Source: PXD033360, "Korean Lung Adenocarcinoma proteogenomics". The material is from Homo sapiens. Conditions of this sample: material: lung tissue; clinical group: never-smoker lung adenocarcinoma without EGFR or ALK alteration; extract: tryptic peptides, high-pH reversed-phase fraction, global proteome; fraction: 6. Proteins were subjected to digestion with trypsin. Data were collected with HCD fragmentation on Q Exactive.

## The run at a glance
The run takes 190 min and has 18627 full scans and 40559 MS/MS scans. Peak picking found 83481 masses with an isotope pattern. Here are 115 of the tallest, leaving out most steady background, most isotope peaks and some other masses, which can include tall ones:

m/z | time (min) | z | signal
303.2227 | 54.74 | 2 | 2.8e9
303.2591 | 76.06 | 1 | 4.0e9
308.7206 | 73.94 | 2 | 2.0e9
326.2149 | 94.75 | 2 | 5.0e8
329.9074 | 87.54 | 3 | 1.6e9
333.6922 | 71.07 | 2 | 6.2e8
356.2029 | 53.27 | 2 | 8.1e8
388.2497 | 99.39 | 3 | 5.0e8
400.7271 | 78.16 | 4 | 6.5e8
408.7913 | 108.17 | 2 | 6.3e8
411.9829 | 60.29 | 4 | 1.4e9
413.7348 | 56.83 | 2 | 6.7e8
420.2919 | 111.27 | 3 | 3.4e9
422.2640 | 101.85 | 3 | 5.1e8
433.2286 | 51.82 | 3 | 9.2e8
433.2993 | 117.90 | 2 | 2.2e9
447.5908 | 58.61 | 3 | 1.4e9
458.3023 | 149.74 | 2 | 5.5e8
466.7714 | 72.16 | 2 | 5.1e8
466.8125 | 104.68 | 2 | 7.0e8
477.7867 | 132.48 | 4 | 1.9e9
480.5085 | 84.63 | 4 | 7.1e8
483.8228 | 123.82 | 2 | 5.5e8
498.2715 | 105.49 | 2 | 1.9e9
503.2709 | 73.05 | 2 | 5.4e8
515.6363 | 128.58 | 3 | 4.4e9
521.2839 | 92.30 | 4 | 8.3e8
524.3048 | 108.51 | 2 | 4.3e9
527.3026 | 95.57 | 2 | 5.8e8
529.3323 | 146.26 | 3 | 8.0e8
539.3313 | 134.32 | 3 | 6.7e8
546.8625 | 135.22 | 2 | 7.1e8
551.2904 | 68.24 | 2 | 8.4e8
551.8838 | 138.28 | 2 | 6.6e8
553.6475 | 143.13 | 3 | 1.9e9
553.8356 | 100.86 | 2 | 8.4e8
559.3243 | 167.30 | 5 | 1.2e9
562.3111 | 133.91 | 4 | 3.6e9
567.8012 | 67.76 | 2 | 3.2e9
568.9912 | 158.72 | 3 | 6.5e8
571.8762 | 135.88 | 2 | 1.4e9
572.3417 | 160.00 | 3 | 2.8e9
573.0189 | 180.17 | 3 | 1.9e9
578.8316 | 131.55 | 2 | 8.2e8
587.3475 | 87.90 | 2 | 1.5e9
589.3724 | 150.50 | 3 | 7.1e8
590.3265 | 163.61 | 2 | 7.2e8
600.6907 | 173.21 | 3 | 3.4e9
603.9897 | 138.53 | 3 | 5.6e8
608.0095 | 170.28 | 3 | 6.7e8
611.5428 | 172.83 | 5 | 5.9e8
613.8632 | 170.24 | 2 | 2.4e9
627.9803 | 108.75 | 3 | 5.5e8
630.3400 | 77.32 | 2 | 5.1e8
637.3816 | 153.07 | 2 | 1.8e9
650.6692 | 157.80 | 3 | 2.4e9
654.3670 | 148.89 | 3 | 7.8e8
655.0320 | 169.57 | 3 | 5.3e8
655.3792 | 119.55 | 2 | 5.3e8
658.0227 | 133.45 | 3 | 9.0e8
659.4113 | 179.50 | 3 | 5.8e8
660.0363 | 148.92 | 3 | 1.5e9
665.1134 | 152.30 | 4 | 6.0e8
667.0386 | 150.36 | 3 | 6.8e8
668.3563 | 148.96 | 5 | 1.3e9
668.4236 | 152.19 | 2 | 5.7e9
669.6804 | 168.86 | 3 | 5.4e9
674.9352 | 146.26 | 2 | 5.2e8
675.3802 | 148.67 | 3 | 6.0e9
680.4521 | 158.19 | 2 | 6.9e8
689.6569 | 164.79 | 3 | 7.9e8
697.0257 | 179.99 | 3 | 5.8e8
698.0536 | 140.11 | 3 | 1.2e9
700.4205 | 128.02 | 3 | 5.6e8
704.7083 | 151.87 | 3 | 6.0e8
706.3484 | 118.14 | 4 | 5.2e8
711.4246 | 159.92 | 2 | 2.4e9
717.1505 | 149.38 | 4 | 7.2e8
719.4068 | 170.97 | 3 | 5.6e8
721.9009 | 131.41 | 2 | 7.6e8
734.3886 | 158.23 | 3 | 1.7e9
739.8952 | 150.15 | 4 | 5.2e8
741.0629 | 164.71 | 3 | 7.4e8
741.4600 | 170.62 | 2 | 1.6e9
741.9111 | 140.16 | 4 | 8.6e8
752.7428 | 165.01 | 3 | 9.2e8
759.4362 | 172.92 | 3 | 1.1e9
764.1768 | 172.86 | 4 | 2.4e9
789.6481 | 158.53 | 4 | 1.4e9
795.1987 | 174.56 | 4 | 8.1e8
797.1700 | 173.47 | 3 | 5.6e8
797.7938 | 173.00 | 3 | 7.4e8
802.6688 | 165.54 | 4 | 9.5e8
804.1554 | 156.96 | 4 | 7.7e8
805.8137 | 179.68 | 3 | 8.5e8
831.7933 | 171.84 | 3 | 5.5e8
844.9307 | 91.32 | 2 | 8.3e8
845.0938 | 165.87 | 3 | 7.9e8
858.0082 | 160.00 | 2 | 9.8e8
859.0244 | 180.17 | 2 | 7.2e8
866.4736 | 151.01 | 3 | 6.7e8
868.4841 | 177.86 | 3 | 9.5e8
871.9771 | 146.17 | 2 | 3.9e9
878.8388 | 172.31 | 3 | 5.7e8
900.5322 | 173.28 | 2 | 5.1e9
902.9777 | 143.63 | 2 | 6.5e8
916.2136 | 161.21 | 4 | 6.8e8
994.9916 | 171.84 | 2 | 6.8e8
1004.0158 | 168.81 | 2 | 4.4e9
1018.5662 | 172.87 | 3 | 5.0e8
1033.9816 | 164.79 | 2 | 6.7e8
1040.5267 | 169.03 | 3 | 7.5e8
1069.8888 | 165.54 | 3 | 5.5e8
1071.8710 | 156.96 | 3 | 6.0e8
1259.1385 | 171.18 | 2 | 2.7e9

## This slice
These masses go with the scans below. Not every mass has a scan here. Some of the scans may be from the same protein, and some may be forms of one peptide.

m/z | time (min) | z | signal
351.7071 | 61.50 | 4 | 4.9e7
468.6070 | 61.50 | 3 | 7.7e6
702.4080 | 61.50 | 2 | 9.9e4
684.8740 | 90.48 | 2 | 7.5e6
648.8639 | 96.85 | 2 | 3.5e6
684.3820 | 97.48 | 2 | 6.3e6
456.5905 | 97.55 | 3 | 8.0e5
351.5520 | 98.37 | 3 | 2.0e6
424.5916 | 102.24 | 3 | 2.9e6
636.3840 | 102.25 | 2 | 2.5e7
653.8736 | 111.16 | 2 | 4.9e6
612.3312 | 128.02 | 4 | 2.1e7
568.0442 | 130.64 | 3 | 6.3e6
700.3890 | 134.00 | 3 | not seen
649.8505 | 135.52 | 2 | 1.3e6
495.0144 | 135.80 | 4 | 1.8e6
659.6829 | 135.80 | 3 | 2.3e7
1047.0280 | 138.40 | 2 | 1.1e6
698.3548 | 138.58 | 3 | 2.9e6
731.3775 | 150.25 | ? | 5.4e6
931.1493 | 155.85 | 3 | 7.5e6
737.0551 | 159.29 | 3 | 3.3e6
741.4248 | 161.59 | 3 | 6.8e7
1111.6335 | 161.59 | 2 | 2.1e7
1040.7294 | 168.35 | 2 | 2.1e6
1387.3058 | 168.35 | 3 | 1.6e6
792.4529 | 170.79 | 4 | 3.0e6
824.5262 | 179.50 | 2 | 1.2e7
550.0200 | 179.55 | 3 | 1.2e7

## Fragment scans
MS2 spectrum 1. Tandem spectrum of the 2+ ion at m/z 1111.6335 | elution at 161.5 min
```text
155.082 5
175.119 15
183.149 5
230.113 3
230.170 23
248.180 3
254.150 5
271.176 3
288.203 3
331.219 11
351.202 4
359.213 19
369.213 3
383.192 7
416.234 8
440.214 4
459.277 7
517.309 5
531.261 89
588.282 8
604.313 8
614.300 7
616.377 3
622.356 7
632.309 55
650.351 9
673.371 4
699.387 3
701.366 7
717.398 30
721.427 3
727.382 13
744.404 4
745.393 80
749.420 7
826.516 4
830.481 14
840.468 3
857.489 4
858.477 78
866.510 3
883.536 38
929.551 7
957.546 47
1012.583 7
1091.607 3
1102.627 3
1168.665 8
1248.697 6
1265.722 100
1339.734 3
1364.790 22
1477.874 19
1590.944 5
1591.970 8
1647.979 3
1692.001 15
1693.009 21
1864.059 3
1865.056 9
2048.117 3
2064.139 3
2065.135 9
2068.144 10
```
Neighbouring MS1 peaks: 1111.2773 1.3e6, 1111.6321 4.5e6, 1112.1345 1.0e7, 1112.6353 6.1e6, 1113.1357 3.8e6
Assignments:
175.119: y1 +R
288.203: y2 +I
517.309: y4 +TQ
616.377: y5 +V
826.516: y7 +PI
883.536: y8 +G
1012.583: y9 +E
1168.665: y11 +GV
1265.722: y12 +P
1364.790: y13 +V
1477.874: y14 +I
1590.944: y15 +I
1692.001: y16 +T
1864.059: y18 +GD
359.213: b1 +(+229.16)-E
416.234: b2 +G
531.261: b3 +D
632.309: b4 +T
745.393: b5 +I
858.477: b6 +I
957.546: b7 +V
1339.734: b11
271.176: y2-NH3
866.510: y8-NH3
1248.697: y12-NH3
614.300: b4-H2O
727.382: b5-H2O
840.468: b6-H2O
331.219: a1
604.313: a4
717.398: a5
830.481: a6
929.551: a7
1102.627: p-H2O^2+
155.082: internal PG
230.113: internal TQ
254.150: internal VPG
383.192: internal PGVE
440.214: internal PGVEG
230.170: cleaved tag
1693.009: y16 isotope
Candidates:
1) (+229.16)-EGDTIIVPGVEGPIVTQIR | secure
Protein: Eukaryotic translation initiation factor 5B (EIF5B, O60841)

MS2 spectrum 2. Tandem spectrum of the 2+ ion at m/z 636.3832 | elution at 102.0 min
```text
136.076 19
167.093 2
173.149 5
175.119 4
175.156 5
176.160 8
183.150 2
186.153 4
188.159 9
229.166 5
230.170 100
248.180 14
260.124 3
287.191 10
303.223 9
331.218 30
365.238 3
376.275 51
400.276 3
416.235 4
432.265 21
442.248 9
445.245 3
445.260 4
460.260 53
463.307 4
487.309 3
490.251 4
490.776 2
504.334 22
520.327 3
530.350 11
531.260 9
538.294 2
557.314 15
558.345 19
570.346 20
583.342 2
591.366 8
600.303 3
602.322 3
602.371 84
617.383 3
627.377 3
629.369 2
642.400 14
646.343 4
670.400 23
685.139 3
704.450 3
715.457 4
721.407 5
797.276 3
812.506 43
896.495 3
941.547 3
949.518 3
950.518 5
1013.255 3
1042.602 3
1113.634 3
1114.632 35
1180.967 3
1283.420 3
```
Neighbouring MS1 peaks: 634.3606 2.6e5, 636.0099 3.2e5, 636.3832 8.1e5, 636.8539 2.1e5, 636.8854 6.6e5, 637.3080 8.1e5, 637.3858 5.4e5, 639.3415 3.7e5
Assignments:
376.275: y1 +K(+229.16)
602.371: y3 +PE
715.457: y4 +L
812.506: y5 +P
941.547: y6 +E
331.218: b1 +(+229.16)-T
460.260: b2 +E
557.314: b3 +P
670.400: b4 +L
896.495: b6 +PE
487.309: y2-H2O
442.248: b2-H2O
303.223: a1
432.265: a2
642.400: a4
627.377: p-H2O^2+
230.170: cleaved tag
Candidates:
1) (+229.16)-TEPLPEK(+229.16) | favoured

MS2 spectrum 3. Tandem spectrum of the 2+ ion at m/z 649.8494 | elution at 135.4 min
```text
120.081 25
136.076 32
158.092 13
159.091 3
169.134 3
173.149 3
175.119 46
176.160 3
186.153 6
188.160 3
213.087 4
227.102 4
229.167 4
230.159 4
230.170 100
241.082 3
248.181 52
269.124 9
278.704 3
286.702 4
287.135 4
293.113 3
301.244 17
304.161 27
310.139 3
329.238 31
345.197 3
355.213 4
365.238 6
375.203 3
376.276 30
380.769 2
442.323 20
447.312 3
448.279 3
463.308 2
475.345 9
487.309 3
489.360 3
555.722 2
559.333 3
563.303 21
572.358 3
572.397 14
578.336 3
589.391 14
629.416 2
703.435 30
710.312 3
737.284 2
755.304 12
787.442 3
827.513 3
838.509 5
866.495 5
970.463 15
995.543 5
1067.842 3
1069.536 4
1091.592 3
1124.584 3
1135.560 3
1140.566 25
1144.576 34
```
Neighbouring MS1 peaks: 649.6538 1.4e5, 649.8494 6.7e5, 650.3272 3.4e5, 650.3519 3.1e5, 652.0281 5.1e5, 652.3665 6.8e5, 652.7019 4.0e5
Assignments:
175.119: y1 +R
304.161: y2 +E
710.312: y5 +NYE
970.463: y7 +LF
329.238: b1 +(+229.16)-V
442.323: b2 +L
589.391: b3 +F
703.435: b4 +N
866.495: b5 +Y
995.543: b6 +E
1124.584: b7 +E
158.092: y1-NH3
287.135: y2-NH3
301.244: a1
293.113: internal YE
375.203: internal LFN
120.081: imm. F
136.076: imm. Y
230.170: cleaved tag
Candidates:
1) (+229.16)-VLFNYEER | secure
Protein: Echinoderm microtubule-associated protein-like 4 (EML4, Q9HC35)

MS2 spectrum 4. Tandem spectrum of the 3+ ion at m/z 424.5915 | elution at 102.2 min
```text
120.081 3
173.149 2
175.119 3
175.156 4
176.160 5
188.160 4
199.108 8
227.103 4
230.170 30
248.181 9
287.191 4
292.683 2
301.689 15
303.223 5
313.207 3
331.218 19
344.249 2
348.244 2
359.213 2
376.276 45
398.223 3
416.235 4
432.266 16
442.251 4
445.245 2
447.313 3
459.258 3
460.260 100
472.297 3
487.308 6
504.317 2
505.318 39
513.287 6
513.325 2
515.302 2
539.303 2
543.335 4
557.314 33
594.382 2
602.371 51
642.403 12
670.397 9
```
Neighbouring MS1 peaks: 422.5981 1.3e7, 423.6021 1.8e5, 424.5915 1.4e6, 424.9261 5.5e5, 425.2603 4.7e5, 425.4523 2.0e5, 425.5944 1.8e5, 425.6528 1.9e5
Assignments:
376.276: y1 +K(+229.16)
505.318: y2 +E
602.371: y3 +P
301.689: y3^2+
331.218: b1 +(+229.16)-T
460.260: b2 +E
557.314: b3 +P
670.397: b4 +L
487.308: y2-H2O
292.683: y3-H2O^2+
442.251: b2-H2O
539.303: b3-H2O
303.223: a1
432.266: a2
642.403: a4
199.108: internal EP-CO
227.103: internal EP
230.170: cleaved tag
Candidates:
1) (+229.16)-TEPLPEK(+229.16) | uncertain
2) (+229.16)-TELPPEK(+229.16) | outside chance

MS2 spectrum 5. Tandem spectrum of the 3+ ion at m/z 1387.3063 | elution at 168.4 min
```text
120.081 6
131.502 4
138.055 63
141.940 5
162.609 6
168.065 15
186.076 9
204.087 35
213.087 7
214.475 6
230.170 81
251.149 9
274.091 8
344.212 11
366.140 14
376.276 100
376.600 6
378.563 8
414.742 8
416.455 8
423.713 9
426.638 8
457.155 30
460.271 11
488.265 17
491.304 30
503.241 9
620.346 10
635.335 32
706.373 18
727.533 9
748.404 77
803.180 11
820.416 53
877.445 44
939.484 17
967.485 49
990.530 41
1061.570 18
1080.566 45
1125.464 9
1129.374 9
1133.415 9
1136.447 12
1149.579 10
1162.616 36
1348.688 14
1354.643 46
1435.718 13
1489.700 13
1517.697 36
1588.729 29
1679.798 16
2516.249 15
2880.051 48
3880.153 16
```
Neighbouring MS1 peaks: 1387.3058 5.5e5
Assignments:
376.276: y1 +K(+229.16)
491.304: y2 +D
620.346: y3 +E
748.404: y5 +GA
877.445: y6 +E
990.530: y7 +L
1061.570: y8 +A
1162.616: y9 +T
1348.688: y10 +W
1435.718: y11 +S
1679.798: y13 +ED
344.212: b1 +(+229.16)-N
488.265: b3 +GS
635.335: b4 +F
706.373: b5 +A
820.416: b6 +N
967.485: b7 +F
1080.566: b8 +L
1354.643: b10 +C(+57.02)N
1517.697: b11 +Y
1588.729: b12 +A
460.271: a3
939.484: a7
213.087: internal PD
251.149: internal HL
457.155: internal PDED
120.081: imm. F
230.170: cleaved tag
Candidates:
1) (+229.16)-NGSFANFLC(+57.02)NYAPDEDQGHLEDSWTALEGAEDK(+229.16) as its M+1 isotope | secure
Protein: ATP-binding cassette sub-family C member 3 (ABCC3, O15438)

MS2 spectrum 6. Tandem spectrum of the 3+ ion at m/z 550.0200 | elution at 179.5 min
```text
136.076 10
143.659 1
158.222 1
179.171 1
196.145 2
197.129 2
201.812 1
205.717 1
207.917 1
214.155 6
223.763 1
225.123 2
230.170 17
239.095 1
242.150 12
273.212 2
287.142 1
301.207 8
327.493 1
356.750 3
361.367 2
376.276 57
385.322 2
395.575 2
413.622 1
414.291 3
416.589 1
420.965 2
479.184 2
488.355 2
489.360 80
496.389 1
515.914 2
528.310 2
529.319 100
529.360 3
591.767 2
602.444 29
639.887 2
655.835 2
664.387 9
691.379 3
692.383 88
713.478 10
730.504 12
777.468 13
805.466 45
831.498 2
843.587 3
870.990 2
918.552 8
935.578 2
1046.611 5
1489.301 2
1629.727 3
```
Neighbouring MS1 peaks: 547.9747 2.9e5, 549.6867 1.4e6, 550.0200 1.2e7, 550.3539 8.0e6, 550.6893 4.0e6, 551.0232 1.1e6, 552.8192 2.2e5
Assignments:
376.276: y1 +K(+229.16)
489.360: y2 +I
602.444: y3 +I
730.504: y4 +Q
843.587: y5 +L
301.207: b1 +(+229.16)-A
414.291: b2 +L
529.319: b3 +D
692.383: b4 +Y
805.466: b5 +I
918.552: b6 +L
1046.611: b7 +Q
713.478: y4-NH3
273.212: a1
664.387: a4
777.468: a5
214.155: internal LQ-CO
242.150: internal LQ
136.076: imm. Y
230.170: cleaved tag
Candidates:
1) (+229.16)-ALDYILQIIK(+229.16) | secure
Protein: Collagen alpha-5(VI) chain (COL6A5, A8TX70)

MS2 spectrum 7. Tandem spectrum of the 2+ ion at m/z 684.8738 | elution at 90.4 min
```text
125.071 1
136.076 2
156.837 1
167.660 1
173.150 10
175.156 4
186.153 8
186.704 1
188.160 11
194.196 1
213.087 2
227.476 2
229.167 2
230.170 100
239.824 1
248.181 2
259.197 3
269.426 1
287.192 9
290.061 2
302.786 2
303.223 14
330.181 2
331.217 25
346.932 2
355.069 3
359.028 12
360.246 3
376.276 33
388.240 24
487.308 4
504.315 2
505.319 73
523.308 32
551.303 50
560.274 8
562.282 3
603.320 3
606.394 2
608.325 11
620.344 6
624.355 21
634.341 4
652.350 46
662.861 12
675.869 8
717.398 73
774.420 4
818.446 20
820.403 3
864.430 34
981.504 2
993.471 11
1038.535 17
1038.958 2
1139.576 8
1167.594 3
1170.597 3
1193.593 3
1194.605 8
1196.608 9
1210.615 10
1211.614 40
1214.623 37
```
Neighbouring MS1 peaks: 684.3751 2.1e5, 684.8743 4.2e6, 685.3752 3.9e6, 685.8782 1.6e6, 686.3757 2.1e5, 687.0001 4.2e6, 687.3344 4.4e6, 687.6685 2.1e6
Assignments:
376.276: y1 +K(+229.16)
505.319: y2 +E
620.344: y3 +D
717.398: y4 +P
818.446: y5 +T
981.504: y6 +Y
1038.535: y7 +G
331.217: b1 +(+229.16)-T
388.240: b2 +G
551.303: b3 +Y
652.350: b4 +T
864.430: b6 +PD
993.471: b7 +E
487.308: y2-H2O
603.320: y3-NH3
634.341: b4-H2O
303.223: a1
360.246: a2
523.308: a3
624.355: a4
675.869: p-H2O^2+
213.087: internal PD
136.076: imm. Y
230.170: cleaved tag
Candidates:
1) (+229.16)-TGYTPDEK(+229.16) | secure
Protein: NADH dehydrogenase [ubiquinone] 1 beta subcomplex subunit 6 (NDUFB6, O95139)

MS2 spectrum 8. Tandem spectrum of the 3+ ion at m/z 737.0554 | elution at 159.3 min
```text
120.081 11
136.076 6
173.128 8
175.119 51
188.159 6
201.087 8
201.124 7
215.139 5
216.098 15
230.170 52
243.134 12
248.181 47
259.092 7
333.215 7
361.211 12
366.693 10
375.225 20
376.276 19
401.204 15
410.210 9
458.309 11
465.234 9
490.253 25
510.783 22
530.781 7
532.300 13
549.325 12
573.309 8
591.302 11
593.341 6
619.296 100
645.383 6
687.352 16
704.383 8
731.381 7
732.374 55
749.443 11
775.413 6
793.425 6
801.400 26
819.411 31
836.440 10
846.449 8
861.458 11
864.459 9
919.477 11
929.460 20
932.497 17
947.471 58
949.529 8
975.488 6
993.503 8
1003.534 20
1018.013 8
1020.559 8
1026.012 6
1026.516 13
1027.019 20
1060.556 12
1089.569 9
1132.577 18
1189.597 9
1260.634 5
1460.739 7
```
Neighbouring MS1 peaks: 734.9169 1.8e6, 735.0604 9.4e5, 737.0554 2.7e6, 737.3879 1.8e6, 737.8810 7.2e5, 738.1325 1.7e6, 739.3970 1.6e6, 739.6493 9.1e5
Assignments:
175.119: y1 +R
549.325: y4 +AFR
749.443: y6 +SI
375.225: y6^2+
949.529: y8 +AE
1020.559: y9 +A
510.783: y9^2+
361.211: b1 +(+229.16)-M
490.253: b2 +E
619.296: b3 +E
732.374: b4 +I
819.411: b5 +S
947.471: b6 +Q
1060.556: b7 +L
1189.597: b8 +E
1260.634: b9 +A
1018.013: b16^2+
532.300: y4-NH3
645.383: y5-NH3
861.458: y7-NH3
932.497: y8-NH3
1003.534: y9-NH3
1132.577: y10-NH3
801.400: b5-H2O
929.460: b6-H2O
333.215: a1
591.302: a3
704.383: a4
919.477: a6
731.381: p-NH3^3+
173.128: internal IS-CO
201.087: internal EA
201.124: internal IS
215.139: internal EI-CO
216.098: internal SQ
243.134: internal EI
259.092: internal EE
401.204: internal AESI
120.081: imm. F
230.170: cleaved tag
Candidates:
1) (+229.16)-MEEISQLEAAESIAFRR | secure
Protein: Unconventional myosin-IXb (MYO9B, Q13459)

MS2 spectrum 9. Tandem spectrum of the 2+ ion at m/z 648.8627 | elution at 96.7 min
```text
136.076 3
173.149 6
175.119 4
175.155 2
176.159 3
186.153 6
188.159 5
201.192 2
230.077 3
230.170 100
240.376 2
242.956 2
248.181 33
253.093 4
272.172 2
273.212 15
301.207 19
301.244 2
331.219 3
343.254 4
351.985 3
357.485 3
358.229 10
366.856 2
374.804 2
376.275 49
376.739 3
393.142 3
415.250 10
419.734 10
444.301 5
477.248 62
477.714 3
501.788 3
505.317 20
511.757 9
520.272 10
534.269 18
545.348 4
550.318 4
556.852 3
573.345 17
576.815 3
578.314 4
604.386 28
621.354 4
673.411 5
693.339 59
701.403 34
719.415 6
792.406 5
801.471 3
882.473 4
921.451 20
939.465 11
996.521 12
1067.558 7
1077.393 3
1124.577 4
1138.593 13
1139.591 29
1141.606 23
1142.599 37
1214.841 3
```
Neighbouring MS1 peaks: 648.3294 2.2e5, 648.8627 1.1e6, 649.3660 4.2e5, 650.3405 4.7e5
Assignments:
376.275: y1 +K(+229.16)
505.317: y2 +E
604.386: y3 +V
719.415: y4 +D
882.473: y5 +Y
996.521: y7 +GG
301.207: b1 +(+229.16)-A
358.229: b2 +G
415.250: b3 +G
578.314: b4 +Y
693.339: b5 +D
792.406: b6 +V
921.451: b7 +E
701.403: y4-H2O
273.212: a1
550.318: a4
393.142: internal GGYD
136.076: imm. Y
230.170: cleaved tag
Candidates:
1) (+229.16)-AGGYDVEK(+229.16) | secure
Protein: Histone H1.5 (H1-5, P16401)

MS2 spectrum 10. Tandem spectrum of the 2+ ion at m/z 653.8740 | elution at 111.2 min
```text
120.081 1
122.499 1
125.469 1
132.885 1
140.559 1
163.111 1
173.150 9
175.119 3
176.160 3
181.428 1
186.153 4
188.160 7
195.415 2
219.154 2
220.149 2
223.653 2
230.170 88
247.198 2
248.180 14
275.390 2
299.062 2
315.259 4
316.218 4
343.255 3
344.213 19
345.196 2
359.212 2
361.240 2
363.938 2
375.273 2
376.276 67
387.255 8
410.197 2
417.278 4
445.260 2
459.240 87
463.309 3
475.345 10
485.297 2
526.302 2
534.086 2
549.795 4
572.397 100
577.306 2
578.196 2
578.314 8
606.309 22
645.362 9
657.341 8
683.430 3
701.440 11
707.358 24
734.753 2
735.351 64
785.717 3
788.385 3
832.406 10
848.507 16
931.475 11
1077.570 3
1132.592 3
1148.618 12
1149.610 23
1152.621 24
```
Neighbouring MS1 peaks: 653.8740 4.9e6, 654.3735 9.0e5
Assignments:
376.276: y1 +K(+229.16)
475.345: y2 +V
572.397: y3 +P
701.440: y4 +E
848.507: y5 +F
344.213: b1 +(+229.16)-N
459.240: b2 +D
606.309: b3 +F
735.351: b4 +E
832.406: b5 +P
931.475: b6 +V
683.430: y4-H2O
316.218: a1
578.314: a3
707.358: a4
645.362: p-NH3^2+
120.081: imm. F
230.170: cleaved tag
Candidates:
1) (+229.16)-NDFEPVK(+229.16) | secure
Protein: Unconventional myosin-IXb (MYO9B, Q13459)

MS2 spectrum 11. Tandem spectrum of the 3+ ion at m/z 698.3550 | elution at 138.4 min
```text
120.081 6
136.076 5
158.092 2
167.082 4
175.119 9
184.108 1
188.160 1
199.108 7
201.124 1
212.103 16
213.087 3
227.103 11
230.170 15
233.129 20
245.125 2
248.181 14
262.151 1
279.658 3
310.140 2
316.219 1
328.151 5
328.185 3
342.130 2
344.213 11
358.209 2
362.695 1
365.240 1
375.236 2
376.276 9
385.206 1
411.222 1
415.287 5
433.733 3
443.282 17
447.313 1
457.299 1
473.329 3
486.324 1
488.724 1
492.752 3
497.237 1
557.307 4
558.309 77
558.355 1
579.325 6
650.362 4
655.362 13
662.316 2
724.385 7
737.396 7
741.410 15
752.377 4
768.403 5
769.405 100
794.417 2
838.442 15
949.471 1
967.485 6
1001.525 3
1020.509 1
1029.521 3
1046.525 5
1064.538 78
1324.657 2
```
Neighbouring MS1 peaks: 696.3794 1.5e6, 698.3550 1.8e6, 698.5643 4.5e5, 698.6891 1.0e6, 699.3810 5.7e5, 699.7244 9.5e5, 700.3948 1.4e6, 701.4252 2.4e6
Assignments:
175.119: y1 +R
262.151: y2 +S
375.236: y3 +L
579.325: y5 +GF
650.362: y6 +A
737.396: y7 +S
838.442: y8 +T
967.485: y9 +E
1064.538: y10 +P
1324.657: y12 +PY
344.213: b1 +(+229.16)-N
443.282: b2 +V
558.309: b3 +D
655.362: b4 +P
769.405: b5 +N
1029.521: b7 +PY
158.092: y1-NH3
245.125: y2-NH3
358.209: y3-NH3
949.471: y9-H2O
1046.525: y10-H2O
752.377: b5-NH3
316.219: a1
415.287: a2
741.410: a5
1001.525: a7
184.108: internal PN-CO
199.108: internal PE-CO
201.124: internal LS
212.103: internal PN
213.087: internal DP
227.103: internal PE
310.140: internal PET-H2O
328.151: internal PET
120.081: imm. F
136.076: imm. Y
230.170: cleaved tag
Candidates:
1) (+229.16)-NVDPNPYPETSAGFLSR | secure
Protein: ATP-binding cassette sub-family C member 3 (ABCC3, O15438)

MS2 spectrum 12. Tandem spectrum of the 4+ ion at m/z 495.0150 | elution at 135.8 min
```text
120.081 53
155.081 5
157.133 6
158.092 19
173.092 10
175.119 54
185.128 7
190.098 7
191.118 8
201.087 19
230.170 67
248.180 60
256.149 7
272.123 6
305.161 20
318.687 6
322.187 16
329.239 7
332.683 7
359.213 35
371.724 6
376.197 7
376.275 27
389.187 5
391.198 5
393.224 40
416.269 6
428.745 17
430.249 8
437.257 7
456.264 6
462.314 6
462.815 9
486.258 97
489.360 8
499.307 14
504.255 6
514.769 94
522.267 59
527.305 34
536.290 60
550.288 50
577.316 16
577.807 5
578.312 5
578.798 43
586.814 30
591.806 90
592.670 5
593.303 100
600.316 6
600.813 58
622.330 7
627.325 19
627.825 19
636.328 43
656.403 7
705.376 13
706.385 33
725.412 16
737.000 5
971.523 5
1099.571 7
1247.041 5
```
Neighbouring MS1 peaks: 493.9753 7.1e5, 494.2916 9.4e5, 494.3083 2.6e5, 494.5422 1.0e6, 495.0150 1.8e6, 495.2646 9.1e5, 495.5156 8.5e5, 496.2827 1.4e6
Assignments:
175.119: y1 +R
322.187: y2 +F
393.224: y3 +A
522.267: y4 +E
593.303: y5 +A
706.385: y6 +L
371.724: b4^2+
428.745: b5^2+ +N
486.258: b6^2+ +D
514.769: b7^2+ +G
1099.571: b8 +A
550.288: b8^2+
600.813: b9^2+ +T
636.328: b10^2+ +A
158.092: y1-NH3
305.161: y2-NH3
376.197: y3-NH3
504.255: y4-H2O
725.412: b4-NH3
591.806: b9-H2O^2+
627.325: b10-H2O^2+
155.081: internal AT-H2O
157.133: internal AL-CO
173.092: internal AT
185.128: internal AL
201.087: internal AE
272.123: internal AEA
120.081: imm. F
230.170: cleaved tag
627.825: b10-H2O^2+ isotope
Candidates:
1) (+229.16)-NRLENDGATALAEAFR | secure
Protein: Ran GTPase-activating protein 1 (RANGAP1, P46060)

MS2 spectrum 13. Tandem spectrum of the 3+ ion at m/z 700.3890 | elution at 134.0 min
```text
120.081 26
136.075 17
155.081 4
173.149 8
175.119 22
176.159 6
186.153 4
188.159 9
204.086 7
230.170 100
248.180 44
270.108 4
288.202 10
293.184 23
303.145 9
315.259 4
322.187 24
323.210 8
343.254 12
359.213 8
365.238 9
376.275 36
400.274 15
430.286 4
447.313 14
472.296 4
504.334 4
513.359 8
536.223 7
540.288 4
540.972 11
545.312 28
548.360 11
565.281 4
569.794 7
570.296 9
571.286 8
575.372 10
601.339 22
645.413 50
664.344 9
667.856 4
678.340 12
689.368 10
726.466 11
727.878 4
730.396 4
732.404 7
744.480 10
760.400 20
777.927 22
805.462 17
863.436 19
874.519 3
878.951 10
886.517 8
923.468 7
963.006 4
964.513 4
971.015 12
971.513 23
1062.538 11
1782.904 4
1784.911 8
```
Assignments:
376.275: y1 +K(+229.16)
447.313: y2 +A
548.360: y3 +T
645.413: y4 +P
323.210: y4^2+
744.480: y5 +V
777.927: y12^2+
878.951: y14^2+ +SD
343.254: b1 +(+229.16)-L
430.286: b2 +S
545.312: b3 +D
689.368: b5 +GS
760.400: b6 +A
923.468: b7 +Y
540.288: b8^2+ +R
678.340: b10^2+ +FE
727.878: b11^2+ +V
726.466: y5-H2O
1062.538: b8-NH3
315.259: a1
732.404: a6
120.081: imm. F
136.075: imm. Y
230.170: cleaved tag
Candidates:
1) (+229.16)-LSDGSAYRFEVPTAK(+229.16) | secure
Protein: COMM domain-containing protein 5 (COMMD5, Q9GZQ3)

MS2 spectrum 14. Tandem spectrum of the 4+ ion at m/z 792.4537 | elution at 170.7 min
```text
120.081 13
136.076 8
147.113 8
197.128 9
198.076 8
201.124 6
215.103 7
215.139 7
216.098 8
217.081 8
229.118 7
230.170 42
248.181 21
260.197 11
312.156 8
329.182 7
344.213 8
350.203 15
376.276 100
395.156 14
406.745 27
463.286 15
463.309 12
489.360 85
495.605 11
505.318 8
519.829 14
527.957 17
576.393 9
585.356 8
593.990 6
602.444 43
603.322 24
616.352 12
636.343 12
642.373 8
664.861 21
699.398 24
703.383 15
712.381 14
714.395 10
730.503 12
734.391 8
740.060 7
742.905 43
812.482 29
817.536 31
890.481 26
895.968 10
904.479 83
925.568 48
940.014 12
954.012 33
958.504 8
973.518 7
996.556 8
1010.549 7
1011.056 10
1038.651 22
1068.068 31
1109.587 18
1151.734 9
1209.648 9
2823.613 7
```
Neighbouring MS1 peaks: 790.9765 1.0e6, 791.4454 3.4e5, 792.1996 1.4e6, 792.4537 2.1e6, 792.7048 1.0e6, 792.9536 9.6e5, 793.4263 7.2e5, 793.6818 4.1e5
Assignments:
376.276: y1 +K(+229.16)
489.360: y2 +L
602.444: y3 +L
730.503: y4 +Q
817.536: y5 +S
664.861: b10^2+
714.395: b11^2+ +V
742.905: b12^2+ +G
495.605: b12^3+
527.957: b13^3+ +P
904.479: b15^2+ +PE
603.322: b15^3+
954.012: b16^2+ +V
636.343: b16^3+
1010.549: b17^2+ +L
1068.068: b18^2+ +D
712.381: b18^3+
734.391: b12-NH3^2+
895.968: b15-NH3^2+
1109.587: b19-H2O^2+
1209.648: b21-H2O^2+
197.128: internal TL-H2O
201.124: internal LS
215.139: internal TL
216.098: internal SQ
217.081: internal DT
229.118: internal EV
329.182: internal LSQ
230.170: cleaved tag
1011.056: b17^2+ isotope
Candidates:
1) (+229.16)-RATGREEGLEVGPPEVLDTLSQLLK(+229.16) as its M+1 isotope | secure
Protein: Unconventional myosin-IXb (MYO9B, Q13459)

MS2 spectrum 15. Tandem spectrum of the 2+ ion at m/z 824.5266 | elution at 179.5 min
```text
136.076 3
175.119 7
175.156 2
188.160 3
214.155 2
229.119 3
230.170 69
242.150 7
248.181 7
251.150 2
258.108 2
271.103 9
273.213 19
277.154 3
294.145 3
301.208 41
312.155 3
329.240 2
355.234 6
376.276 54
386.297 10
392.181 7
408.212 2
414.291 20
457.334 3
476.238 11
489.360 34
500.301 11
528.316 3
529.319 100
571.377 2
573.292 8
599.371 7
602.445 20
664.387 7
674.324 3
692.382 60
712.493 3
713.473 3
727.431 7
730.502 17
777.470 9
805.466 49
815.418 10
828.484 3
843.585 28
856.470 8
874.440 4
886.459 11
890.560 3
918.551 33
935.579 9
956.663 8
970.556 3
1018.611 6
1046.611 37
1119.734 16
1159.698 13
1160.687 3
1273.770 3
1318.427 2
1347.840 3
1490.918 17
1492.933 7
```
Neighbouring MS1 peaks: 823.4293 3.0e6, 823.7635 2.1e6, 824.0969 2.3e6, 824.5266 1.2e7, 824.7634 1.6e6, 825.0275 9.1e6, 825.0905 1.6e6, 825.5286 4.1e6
The same neutral mass as scan 6, at another charge and at about the same time. Shared peaks include scan 6's b5, b6, b7, y1, y2, y3, y4 and y5.
Assignments:
376.276: y1 +K(+229.16)
489.360: y2 +I
602.445: y3 +I
730.502: y4 +Q
843.585: y5 +L
956.663: y6 +I
1119.734: y7 +Y
1347.840: y9 +LD
301.208: b1 +(+229.16)-A
414.291: b2 +L
529.319: b3 +D
692.382: b4 +Y
805.466: b5 +I
918.551: b6 +L
1046.611: b7 +Q
1159.698: b8 +I
712.493: y4-H2O
713.473: y4-NH3
273.213: a1
386.297: a2
664.387: a4
777.470: a5
890.560: a6
1018.611: a7
214.155: internal LQ-CO
229.119: internal LD
242.150: internal LQ
277.154: internal YI
355.234: internal ILQ
392.181: internal LDY
136.076: imm. Y
230.170: cleaved tag
Candidates:
1) (+229.16)-ALDYILQIIK(+229.16) | secure
Protein: Collagen alpha-5(VI) chain (COL6A5, A8TX70)

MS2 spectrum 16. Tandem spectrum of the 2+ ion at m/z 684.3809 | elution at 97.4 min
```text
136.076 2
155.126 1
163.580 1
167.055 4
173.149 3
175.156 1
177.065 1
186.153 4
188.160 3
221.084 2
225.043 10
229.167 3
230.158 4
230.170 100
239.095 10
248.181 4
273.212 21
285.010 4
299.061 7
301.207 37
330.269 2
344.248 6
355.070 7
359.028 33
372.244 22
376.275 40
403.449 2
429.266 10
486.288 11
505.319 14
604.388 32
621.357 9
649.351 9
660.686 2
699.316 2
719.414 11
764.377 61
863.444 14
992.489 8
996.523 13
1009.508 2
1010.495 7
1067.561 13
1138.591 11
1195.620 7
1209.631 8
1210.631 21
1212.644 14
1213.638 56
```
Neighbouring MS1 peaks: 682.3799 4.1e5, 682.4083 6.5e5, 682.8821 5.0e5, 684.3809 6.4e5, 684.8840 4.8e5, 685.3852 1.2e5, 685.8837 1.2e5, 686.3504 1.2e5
Compared with scan 9, the neutral mass is about 71.04 Da heavier. The peaks in common include that scan's b1, y1, y2, y3, y4 and y7. Shifted by that mass: scan 9's b2 to 429.266 (b3 here), b3 to 486.288 (b4 here), b4 to 649.351 (b5 here), b5 to 764.377 (b6 here), b6 to 863.444 (b7 here).
Assignments:
376.275: y1 +K(+229.16)
505.319: y2 +E
604.388: y3 +V
719.414: y4 +D
996.523: y7 +GGY
1067.561: y8 +A
301.207: b1 +(+229.16)-A
372.244: b2 +A
429.266: b3 +G
486.288: b4 +G
649.351: b5 +Y
764.377: b6 +D
863.444: b7 +V
992.489: b8 +E
273.212: a1
344.248: a2
621.357: a5
136.076: imm. Y
230.170: cleaved tag
Candidates:
1) (+229.16)-AAGGYDVEK(+229.16) | secure
Protein: Histone H1.5 (H1-5, P16401)

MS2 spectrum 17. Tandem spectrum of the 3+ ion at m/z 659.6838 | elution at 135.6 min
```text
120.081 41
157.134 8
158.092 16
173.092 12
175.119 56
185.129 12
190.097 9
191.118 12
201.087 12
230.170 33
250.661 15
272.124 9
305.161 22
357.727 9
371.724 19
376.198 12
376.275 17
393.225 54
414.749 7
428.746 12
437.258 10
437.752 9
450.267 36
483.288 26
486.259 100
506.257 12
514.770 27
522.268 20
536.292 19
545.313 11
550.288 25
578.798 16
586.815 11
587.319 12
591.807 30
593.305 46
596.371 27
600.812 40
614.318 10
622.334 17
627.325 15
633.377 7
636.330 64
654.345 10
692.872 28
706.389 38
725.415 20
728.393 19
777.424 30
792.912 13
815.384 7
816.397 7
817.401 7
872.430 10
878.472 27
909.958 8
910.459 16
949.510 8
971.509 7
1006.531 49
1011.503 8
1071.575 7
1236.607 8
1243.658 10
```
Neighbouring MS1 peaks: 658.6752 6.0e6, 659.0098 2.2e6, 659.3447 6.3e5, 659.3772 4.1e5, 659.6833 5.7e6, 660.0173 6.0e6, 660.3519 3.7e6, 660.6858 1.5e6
The same neutral mass as scan 12, at another charge and at about the same time. The peaks in common include that scan's b8^2+, b9^2+, b10^2+, y1, y3, y4, y5 and y6.
Assignments:
175.119: y1 +R
393.225: y3 +AF
522.268: y4 +E
593.305: y5 +A
706.389: y6 +L
777.424: y7 +A
878.472: y8 +T
949.510: y9 +A
1006.531: y10 +G
250.661: b2^2+ +(+229.16)-NR
371.724: b4^2+ +LE
428.746: b5^2+ +N
971.509: b6 +D
486.259: b6^2+
514.770: b7^2+ +G
550.288: b8^2+ +A
600.812: b9^2+ +T
636.330: b10^2+ +A
692.872: b11^2+ +L
728.393: b12^2+ +A
792.912: b13^2+ +E
158.092: y1-NH3
305.161: y2-NH3
376.198: y3-NH3
483.288: b2-NH3
596.371: b3-NH3
725.415: b4-NH3
1011.503: b7-NH3
506.257: b7-NH3^2+
591.807: b9-H2O^2+
627.325: b10-H2O^2+
157.134: internal AL-CO
173.092: internal AT
185.129: internal AL
201.087: internal AE
272.124: internal AEA
120.081: imm. F
230.170: cleaved tag
Candidates:
1) (+229.16)-NRLENDGATALAEAFR | secure
Protein: Ran GTPase-activating protein 1 (RANGAP1, P46060)

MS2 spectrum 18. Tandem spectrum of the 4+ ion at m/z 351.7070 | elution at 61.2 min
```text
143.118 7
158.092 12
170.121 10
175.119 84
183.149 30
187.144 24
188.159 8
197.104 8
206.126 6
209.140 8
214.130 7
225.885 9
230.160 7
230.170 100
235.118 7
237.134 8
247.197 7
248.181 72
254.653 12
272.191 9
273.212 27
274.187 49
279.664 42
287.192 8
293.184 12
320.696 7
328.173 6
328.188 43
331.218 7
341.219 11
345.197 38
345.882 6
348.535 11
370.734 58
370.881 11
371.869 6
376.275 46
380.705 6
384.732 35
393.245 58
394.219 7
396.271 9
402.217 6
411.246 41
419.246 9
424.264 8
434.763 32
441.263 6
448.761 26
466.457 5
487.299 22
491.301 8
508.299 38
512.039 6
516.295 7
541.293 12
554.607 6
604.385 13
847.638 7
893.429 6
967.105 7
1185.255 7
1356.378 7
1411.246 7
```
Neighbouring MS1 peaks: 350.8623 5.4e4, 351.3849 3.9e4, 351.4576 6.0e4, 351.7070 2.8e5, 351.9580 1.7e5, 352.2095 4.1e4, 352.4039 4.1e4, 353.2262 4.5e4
Assignments:
175.119: y1 +R
274.187: y2 +V
411.246: y3 +H
206.126: y3^2+
508.299: y4 +P
254.653: y4^2+
345.197: b1 +(+229.16)-D
402.217: b2 +G
279.664: b3^2+ +R
328.188: b4^2+ +P
384.732: b5^2+ +L
448.761: b6^2+ +Q
158.092: y1-NH3
394.219: y3-NH3
541.293: b3-NH3
424.264: internal GRPL
230.170: cleaved tag
Candidates:
1) (+229.16)-DGRPLQPHVR | secure
Protein: Echinoderm microtubule-associated protein-like 4 (EML4, Q9HC35)

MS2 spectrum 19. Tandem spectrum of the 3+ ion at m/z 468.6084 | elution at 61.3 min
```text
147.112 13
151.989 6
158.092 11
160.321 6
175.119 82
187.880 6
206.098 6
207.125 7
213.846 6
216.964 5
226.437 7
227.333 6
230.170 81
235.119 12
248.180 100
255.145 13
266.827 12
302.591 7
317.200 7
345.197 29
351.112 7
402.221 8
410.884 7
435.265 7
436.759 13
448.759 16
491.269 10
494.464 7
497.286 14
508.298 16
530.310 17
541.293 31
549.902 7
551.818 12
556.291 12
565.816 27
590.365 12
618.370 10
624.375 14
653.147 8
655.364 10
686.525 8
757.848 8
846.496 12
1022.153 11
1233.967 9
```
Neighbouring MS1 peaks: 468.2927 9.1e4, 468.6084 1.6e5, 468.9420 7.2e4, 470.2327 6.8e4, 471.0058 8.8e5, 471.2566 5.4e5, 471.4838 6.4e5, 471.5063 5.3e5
The same neutral mass as scan 18, in a different charge state and at about the same time. Recurring here: scan 18's b1, b2, b6^2+, y1 and y4.
Assignments:
175.119: y1 +R
508.298: y4 +PHV
846.496: y7 +PLQ
530.310: y9^2+ +GR
345.197: b1 +(+229.16)-D
402.221: b2 +G
655.364: b4 +RP
448.759: b6^2+ +LQ
497.286: b7^2+ +P
565.816: b8^2+ +H
158.092: y1-NH3
491.269: y4-NH3
541.293: b3-NH3
317.200: a1
230.170: cleaved tag
Candidates:
1) (+229.16)-DGRPLQPHVR | secure
Protein: Echinoderm microtubule-associated protein-like 4 (EML4, Q9HC35)

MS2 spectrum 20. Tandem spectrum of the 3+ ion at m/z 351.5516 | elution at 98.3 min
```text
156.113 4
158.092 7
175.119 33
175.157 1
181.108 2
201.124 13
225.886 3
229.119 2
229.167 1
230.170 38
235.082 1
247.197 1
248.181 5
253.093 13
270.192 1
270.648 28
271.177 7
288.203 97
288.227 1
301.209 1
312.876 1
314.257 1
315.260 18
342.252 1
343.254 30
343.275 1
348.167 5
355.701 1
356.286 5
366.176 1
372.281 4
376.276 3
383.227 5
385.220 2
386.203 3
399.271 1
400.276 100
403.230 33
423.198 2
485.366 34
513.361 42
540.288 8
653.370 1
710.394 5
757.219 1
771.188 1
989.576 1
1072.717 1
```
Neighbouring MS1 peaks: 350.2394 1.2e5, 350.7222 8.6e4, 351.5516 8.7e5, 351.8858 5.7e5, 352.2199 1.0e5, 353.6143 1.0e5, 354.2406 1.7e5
Assignments:
175.119: y1 +R
288.203: y2 +L
403.230: y3 +D
540.288: y4 +H
270.648: y4^2+
653.370: y5 +L
710.394: y6 +G
355.701: y6^2+
343.254: b1 +(+229.16)-I
400.276: b2 +G
513.361: b3 +L
383.227: b5^2+ +HD
158.092: y1-NH3
270.192: y2-H2O
271.177: y2-NH3
385.220: y3-H2O
386.203: y3-NH3
315.260: a1
372.281: a2
485.366: a3
201.124: internal DL-CO
229.119: internal DL
253.093: internal HD
366.176: internal LHD
423.198: internal GLHD
230.170: cleaved tag
Candidates:
1) (+229.16)-IGLHDLR | secure
Protein: ATP-binding cassette sub-family C member 3 (ABCC3, O15438) (or a close relative)

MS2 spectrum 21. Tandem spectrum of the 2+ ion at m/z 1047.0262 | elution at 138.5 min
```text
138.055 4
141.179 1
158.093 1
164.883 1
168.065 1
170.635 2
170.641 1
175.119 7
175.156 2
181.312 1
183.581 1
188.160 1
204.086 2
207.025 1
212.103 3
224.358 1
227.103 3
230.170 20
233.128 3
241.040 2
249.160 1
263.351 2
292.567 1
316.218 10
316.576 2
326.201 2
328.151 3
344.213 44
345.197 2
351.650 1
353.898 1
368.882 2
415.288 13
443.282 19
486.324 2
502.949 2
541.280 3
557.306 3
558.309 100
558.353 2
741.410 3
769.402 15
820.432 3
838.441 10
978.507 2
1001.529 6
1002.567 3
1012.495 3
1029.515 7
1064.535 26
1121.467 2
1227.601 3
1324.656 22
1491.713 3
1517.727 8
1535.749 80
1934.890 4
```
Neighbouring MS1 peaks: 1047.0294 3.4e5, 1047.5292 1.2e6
The same neutral mass as scan 11, at another charge and at about the same time. Shared peaks include scan 11's b2, b3, b5, b7, y1, y8, y10 and y12.
Assignments:
175.119: y1 +R
838.441: y8
1064.535: y10 +PE
1227.601: y11 +Y
1324.656: y12 +P
1535.749: y14 +PN
344.213: b1 +(+229.16)-N
443.282: b2 +V
558.309: b3 +D
769.402: b5 +PN
1029.515: b7 +PY
158.093: y1-NH3
820.432: y8-H2O
1517.727: y14-H2O
541.280: b3-NH3
1012.495: b7-NH3
316.218: a1
415.288: a2
741.410: a5
1001.529: a7
212.103: internal PN
227.103: internal PE
328.151: internal PET
230.170: cleaved tag
Candidates:
1) (+229.16)-NVDPNPYPETSAGFLSR | secure
Protein: ATP-binding cassette sub-family C member 3 (ABCC3, O15438)

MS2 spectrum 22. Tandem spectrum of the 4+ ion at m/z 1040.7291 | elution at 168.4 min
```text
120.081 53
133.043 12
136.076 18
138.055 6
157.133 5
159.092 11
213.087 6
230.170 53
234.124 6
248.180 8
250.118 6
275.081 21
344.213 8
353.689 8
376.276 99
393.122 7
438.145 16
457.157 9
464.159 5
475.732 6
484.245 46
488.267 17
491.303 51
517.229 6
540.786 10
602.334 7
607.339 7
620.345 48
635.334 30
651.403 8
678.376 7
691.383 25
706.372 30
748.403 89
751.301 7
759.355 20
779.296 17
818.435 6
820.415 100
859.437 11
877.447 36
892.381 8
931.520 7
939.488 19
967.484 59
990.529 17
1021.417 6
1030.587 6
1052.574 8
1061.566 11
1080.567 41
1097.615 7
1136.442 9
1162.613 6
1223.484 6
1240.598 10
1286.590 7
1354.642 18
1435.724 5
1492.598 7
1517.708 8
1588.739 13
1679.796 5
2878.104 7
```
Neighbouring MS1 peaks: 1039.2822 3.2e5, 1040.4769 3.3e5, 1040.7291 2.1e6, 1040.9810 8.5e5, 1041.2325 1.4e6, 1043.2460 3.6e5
Assignments:
376.276: y1 +K(+229.16)
491.303: y2 +D
620.345: y3 +E
691.383: y4 +A
748.403: y5 +G
877.447: y6 +E
990.529: y7 +L
1061.566: y8 +A
1162.613: y9 +T
1435.724: y11 +SW
1679.796: y13 +ED
344.213: b1 +(+229.16)-N
488.267: b3 +GS
635.334: b4 +F
706.372: b5 +A
820.415: b6 +N
967.484: b7 +F
1080.567: b8 +L
1240.598: b9 +C(+57.02)
1354.642: b10 +N
1517.708: b11 +Y
1588.739: b12 +A
602.334: y3-H2O
859.437: y6-H2O
607.339: a4
678.376: a5
939.488: a7
1052.574: a8
213.087: internal PD
275.081: internal C(+57.02)N
438.145: internal C(+57.02)NY
457.157: internal PDED
120.081: imm. F
133.043: imm. C(cam)
136.076: imm. Y
159.092: imm. W
230.170: cleaved tag
Candidates:
1) (+229.16)-NGSFANFLC(+57.02)NYAPDEDQGHLEDSWTALEGAEDK(+229.16) as its M+1 isotope | favoured
2) (+229.16)-NGSFANFLC(+57.02)NYAPDEDQ(+0.98)GHLEDSWTALEGAEDK(+229.16) | outside chance
Protein: ATP-binding cassette sub-family C member 3 (ABCC3, O15438)

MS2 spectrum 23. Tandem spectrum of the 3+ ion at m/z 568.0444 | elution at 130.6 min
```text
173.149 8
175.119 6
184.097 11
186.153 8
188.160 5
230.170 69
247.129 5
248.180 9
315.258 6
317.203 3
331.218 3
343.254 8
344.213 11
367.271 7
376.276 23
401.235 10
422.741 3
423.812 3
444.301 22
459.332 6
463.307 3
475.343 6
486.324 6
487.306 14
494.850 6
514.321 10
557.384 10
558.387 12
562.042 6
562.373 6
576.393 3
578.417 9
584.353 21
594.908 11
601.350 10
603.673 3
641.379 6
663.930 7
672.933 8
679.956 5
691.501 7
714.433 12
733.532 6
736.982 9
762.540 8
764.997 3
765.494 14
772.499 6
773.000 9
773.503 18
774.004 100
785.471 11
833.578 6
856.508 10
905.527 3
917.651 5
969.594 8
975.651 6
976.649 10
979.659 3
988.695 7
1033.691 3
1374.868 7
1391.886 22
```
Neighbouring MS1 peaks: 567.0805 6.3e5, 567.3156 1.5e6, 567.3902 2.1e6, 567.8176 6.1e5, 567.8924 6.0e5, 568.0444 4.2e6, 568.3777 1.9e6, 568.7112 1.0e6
Assignments:
376.276: y1 +K(+229.16)
733.532: y2 +K(+229.16)
367.271: y2^2+
423.812: y3^2+ +L
917.651: y4 +A
459.332: y4^2+
988.695: y5 +A
494.850: y5^2+
594.908: y7^2+ +SL
679.956: y9^2+ +GL
344.213: b1 +(+229.16)-N
401.235: b2 +G
514.321: b3 +L
601.350: b4 +S
714.433: b5 +L
785.471: b6 +A
856.508: b7 +A
969.594: b8 +L
663.930: b9^2+ +K(+229.16)
486.324: a3
562.042: p-H2O^3+
562.373: p-NH3^3+
230.170: cleaved tag
Candidates:
1) (+229.16)-NGLSLAALK(+229.16)K(+229.16) | secure
Protein: Histone H1.5 (H1-5, P16401)

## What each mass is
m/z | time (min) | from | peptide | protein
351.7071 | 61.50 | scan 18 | (+229.16)-DGRPLQPHVR | EML4
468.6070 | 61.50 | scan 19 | (+229.16)-DGRPLQPHVR | EML4
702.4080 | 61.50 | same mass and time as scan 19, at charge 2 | (+229.16)-DGRPLQPHVR | EML4
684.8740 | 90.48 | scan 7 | (+229.16)-TGYTPDEK(+229.16) | NDUFB6
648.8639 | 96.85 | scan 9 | (+229.16)-AGGYDVEK(+229.16) | H1-5
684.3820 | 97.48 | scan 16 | (+229.16)-AAGGYDVEK(+229.16) | H1-5
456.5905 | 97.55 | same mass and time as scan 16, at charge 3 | (+229.16)-AAGGYDVEK(+229.16) | H1-5
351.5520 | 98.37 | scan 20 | (+229.16)-IGLHDLR | ABCC3 (or a close relative)
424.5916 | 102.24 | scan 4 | (+229.16)-TEPLPEK(+229.16) (only a guess) | -
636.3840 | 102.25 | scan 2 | (+229.16)-TEPLPEK(+229.16) (uncertain) | -
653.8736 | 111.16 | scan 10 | (+229.16)-NDFEPVK(+229.16) | MYO9B
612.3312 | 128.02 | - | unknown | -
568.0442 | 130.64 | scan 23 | (+229.16)-NGLSLAALK(+229.16)K(+229.16) | H1-5
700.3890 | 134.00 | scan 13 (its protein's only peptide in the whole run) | (+229.16)-LSDGSAYRFEVPTAK(+229.16) | COMMD5 (rests on one peptide)
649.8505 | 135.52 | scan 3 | (+229.16)-VLFNYEER | EML4
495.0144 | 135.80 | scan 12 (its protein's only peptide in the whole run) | (+229.16)-NRLENDGATALAEAFR | RANGAP1 (rests on one peptide)
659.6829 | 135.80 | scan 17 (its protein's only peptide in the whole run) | (+229.16)-NRLENDGATALAEAFR | RANGAP1 (rests on one peptide)
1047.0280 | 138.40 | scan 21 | (+229.16)-NVDPNPYPETSAGFLSR | ABCC3
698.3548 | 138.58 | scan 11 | (+229.16)-NVDPNPYPETSAGFLSR | ABCC3
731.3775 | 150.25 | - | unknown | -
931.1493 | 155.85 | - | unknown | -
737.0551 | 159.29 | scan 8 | (+229.16)-MEEISQLEAAESIAFRR | MYO9B
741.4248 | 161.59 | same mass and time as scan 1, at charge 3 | (+229.16)-EGDTIIVPGVEGPIVTQIR | EIF5B
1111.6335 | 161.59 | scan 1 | (+229.16)-EGDTIIVPGVEGPIVTQIR | EIF5B
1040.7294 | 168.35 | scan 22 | (+229.16)-NGSFANFLC(+57.02)NYAPDEDQGHLEDSWTALEGAEDK(+229.16) as its M+1 isotope (uncertain) | ABCC3
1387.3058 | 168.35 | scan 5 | (+229.16)-NGSFANFLC(+57.02)NYAPDEDQGHLEDSWTALEGAEDK(+229.16) as its M+1 isotope | ABCC3
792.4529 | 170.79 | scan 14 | (+229.16)-RATGREEGLEVGPPEVLDTLSQLLK(+229.16) as its M+1 isotope | MYO9B
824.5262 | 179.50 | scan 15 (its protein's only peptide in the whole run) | (+229.16)-ALDYILQIIK(+229.16) | COL6A5 (rests on one peptide)
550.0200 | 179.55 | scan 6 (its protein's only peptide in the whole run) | (+229.16)-ALDYILQIIK(+229.16) | COL6A5 (rests on one peptide)

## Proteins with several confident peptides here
- Scans 3, 18 and 19: 2 peptides of Echinoderm microtubule-associated protein-like 4 (EML4, Q9HC35). These scans cover residues 293-300 and 335-344 of its 981 residues.
- Scans 5, 11, 20, 21 and 22: 3 peptides of ATP-binding cassette sub-family C member 3 (ABCC3, O15438). These scans cover residues 201-217, 842-874 and 1357-1363 of its 1527 residues. 1 of the peptides could also come from a close relative.
- Scans 8, 10 and 14: 3 peptides of Unconventional myosin-IXb (MYO9B, Q13459). These scans cover residues 419-443, 1606-1612 and 1892-1908 of its 2157 residues.
- Scans 9, 16 and 23: 3 peptides of Histone H1.5 (H1-5, P16401). These scans cover residues 58-67 and 70-78 of its 226 residues.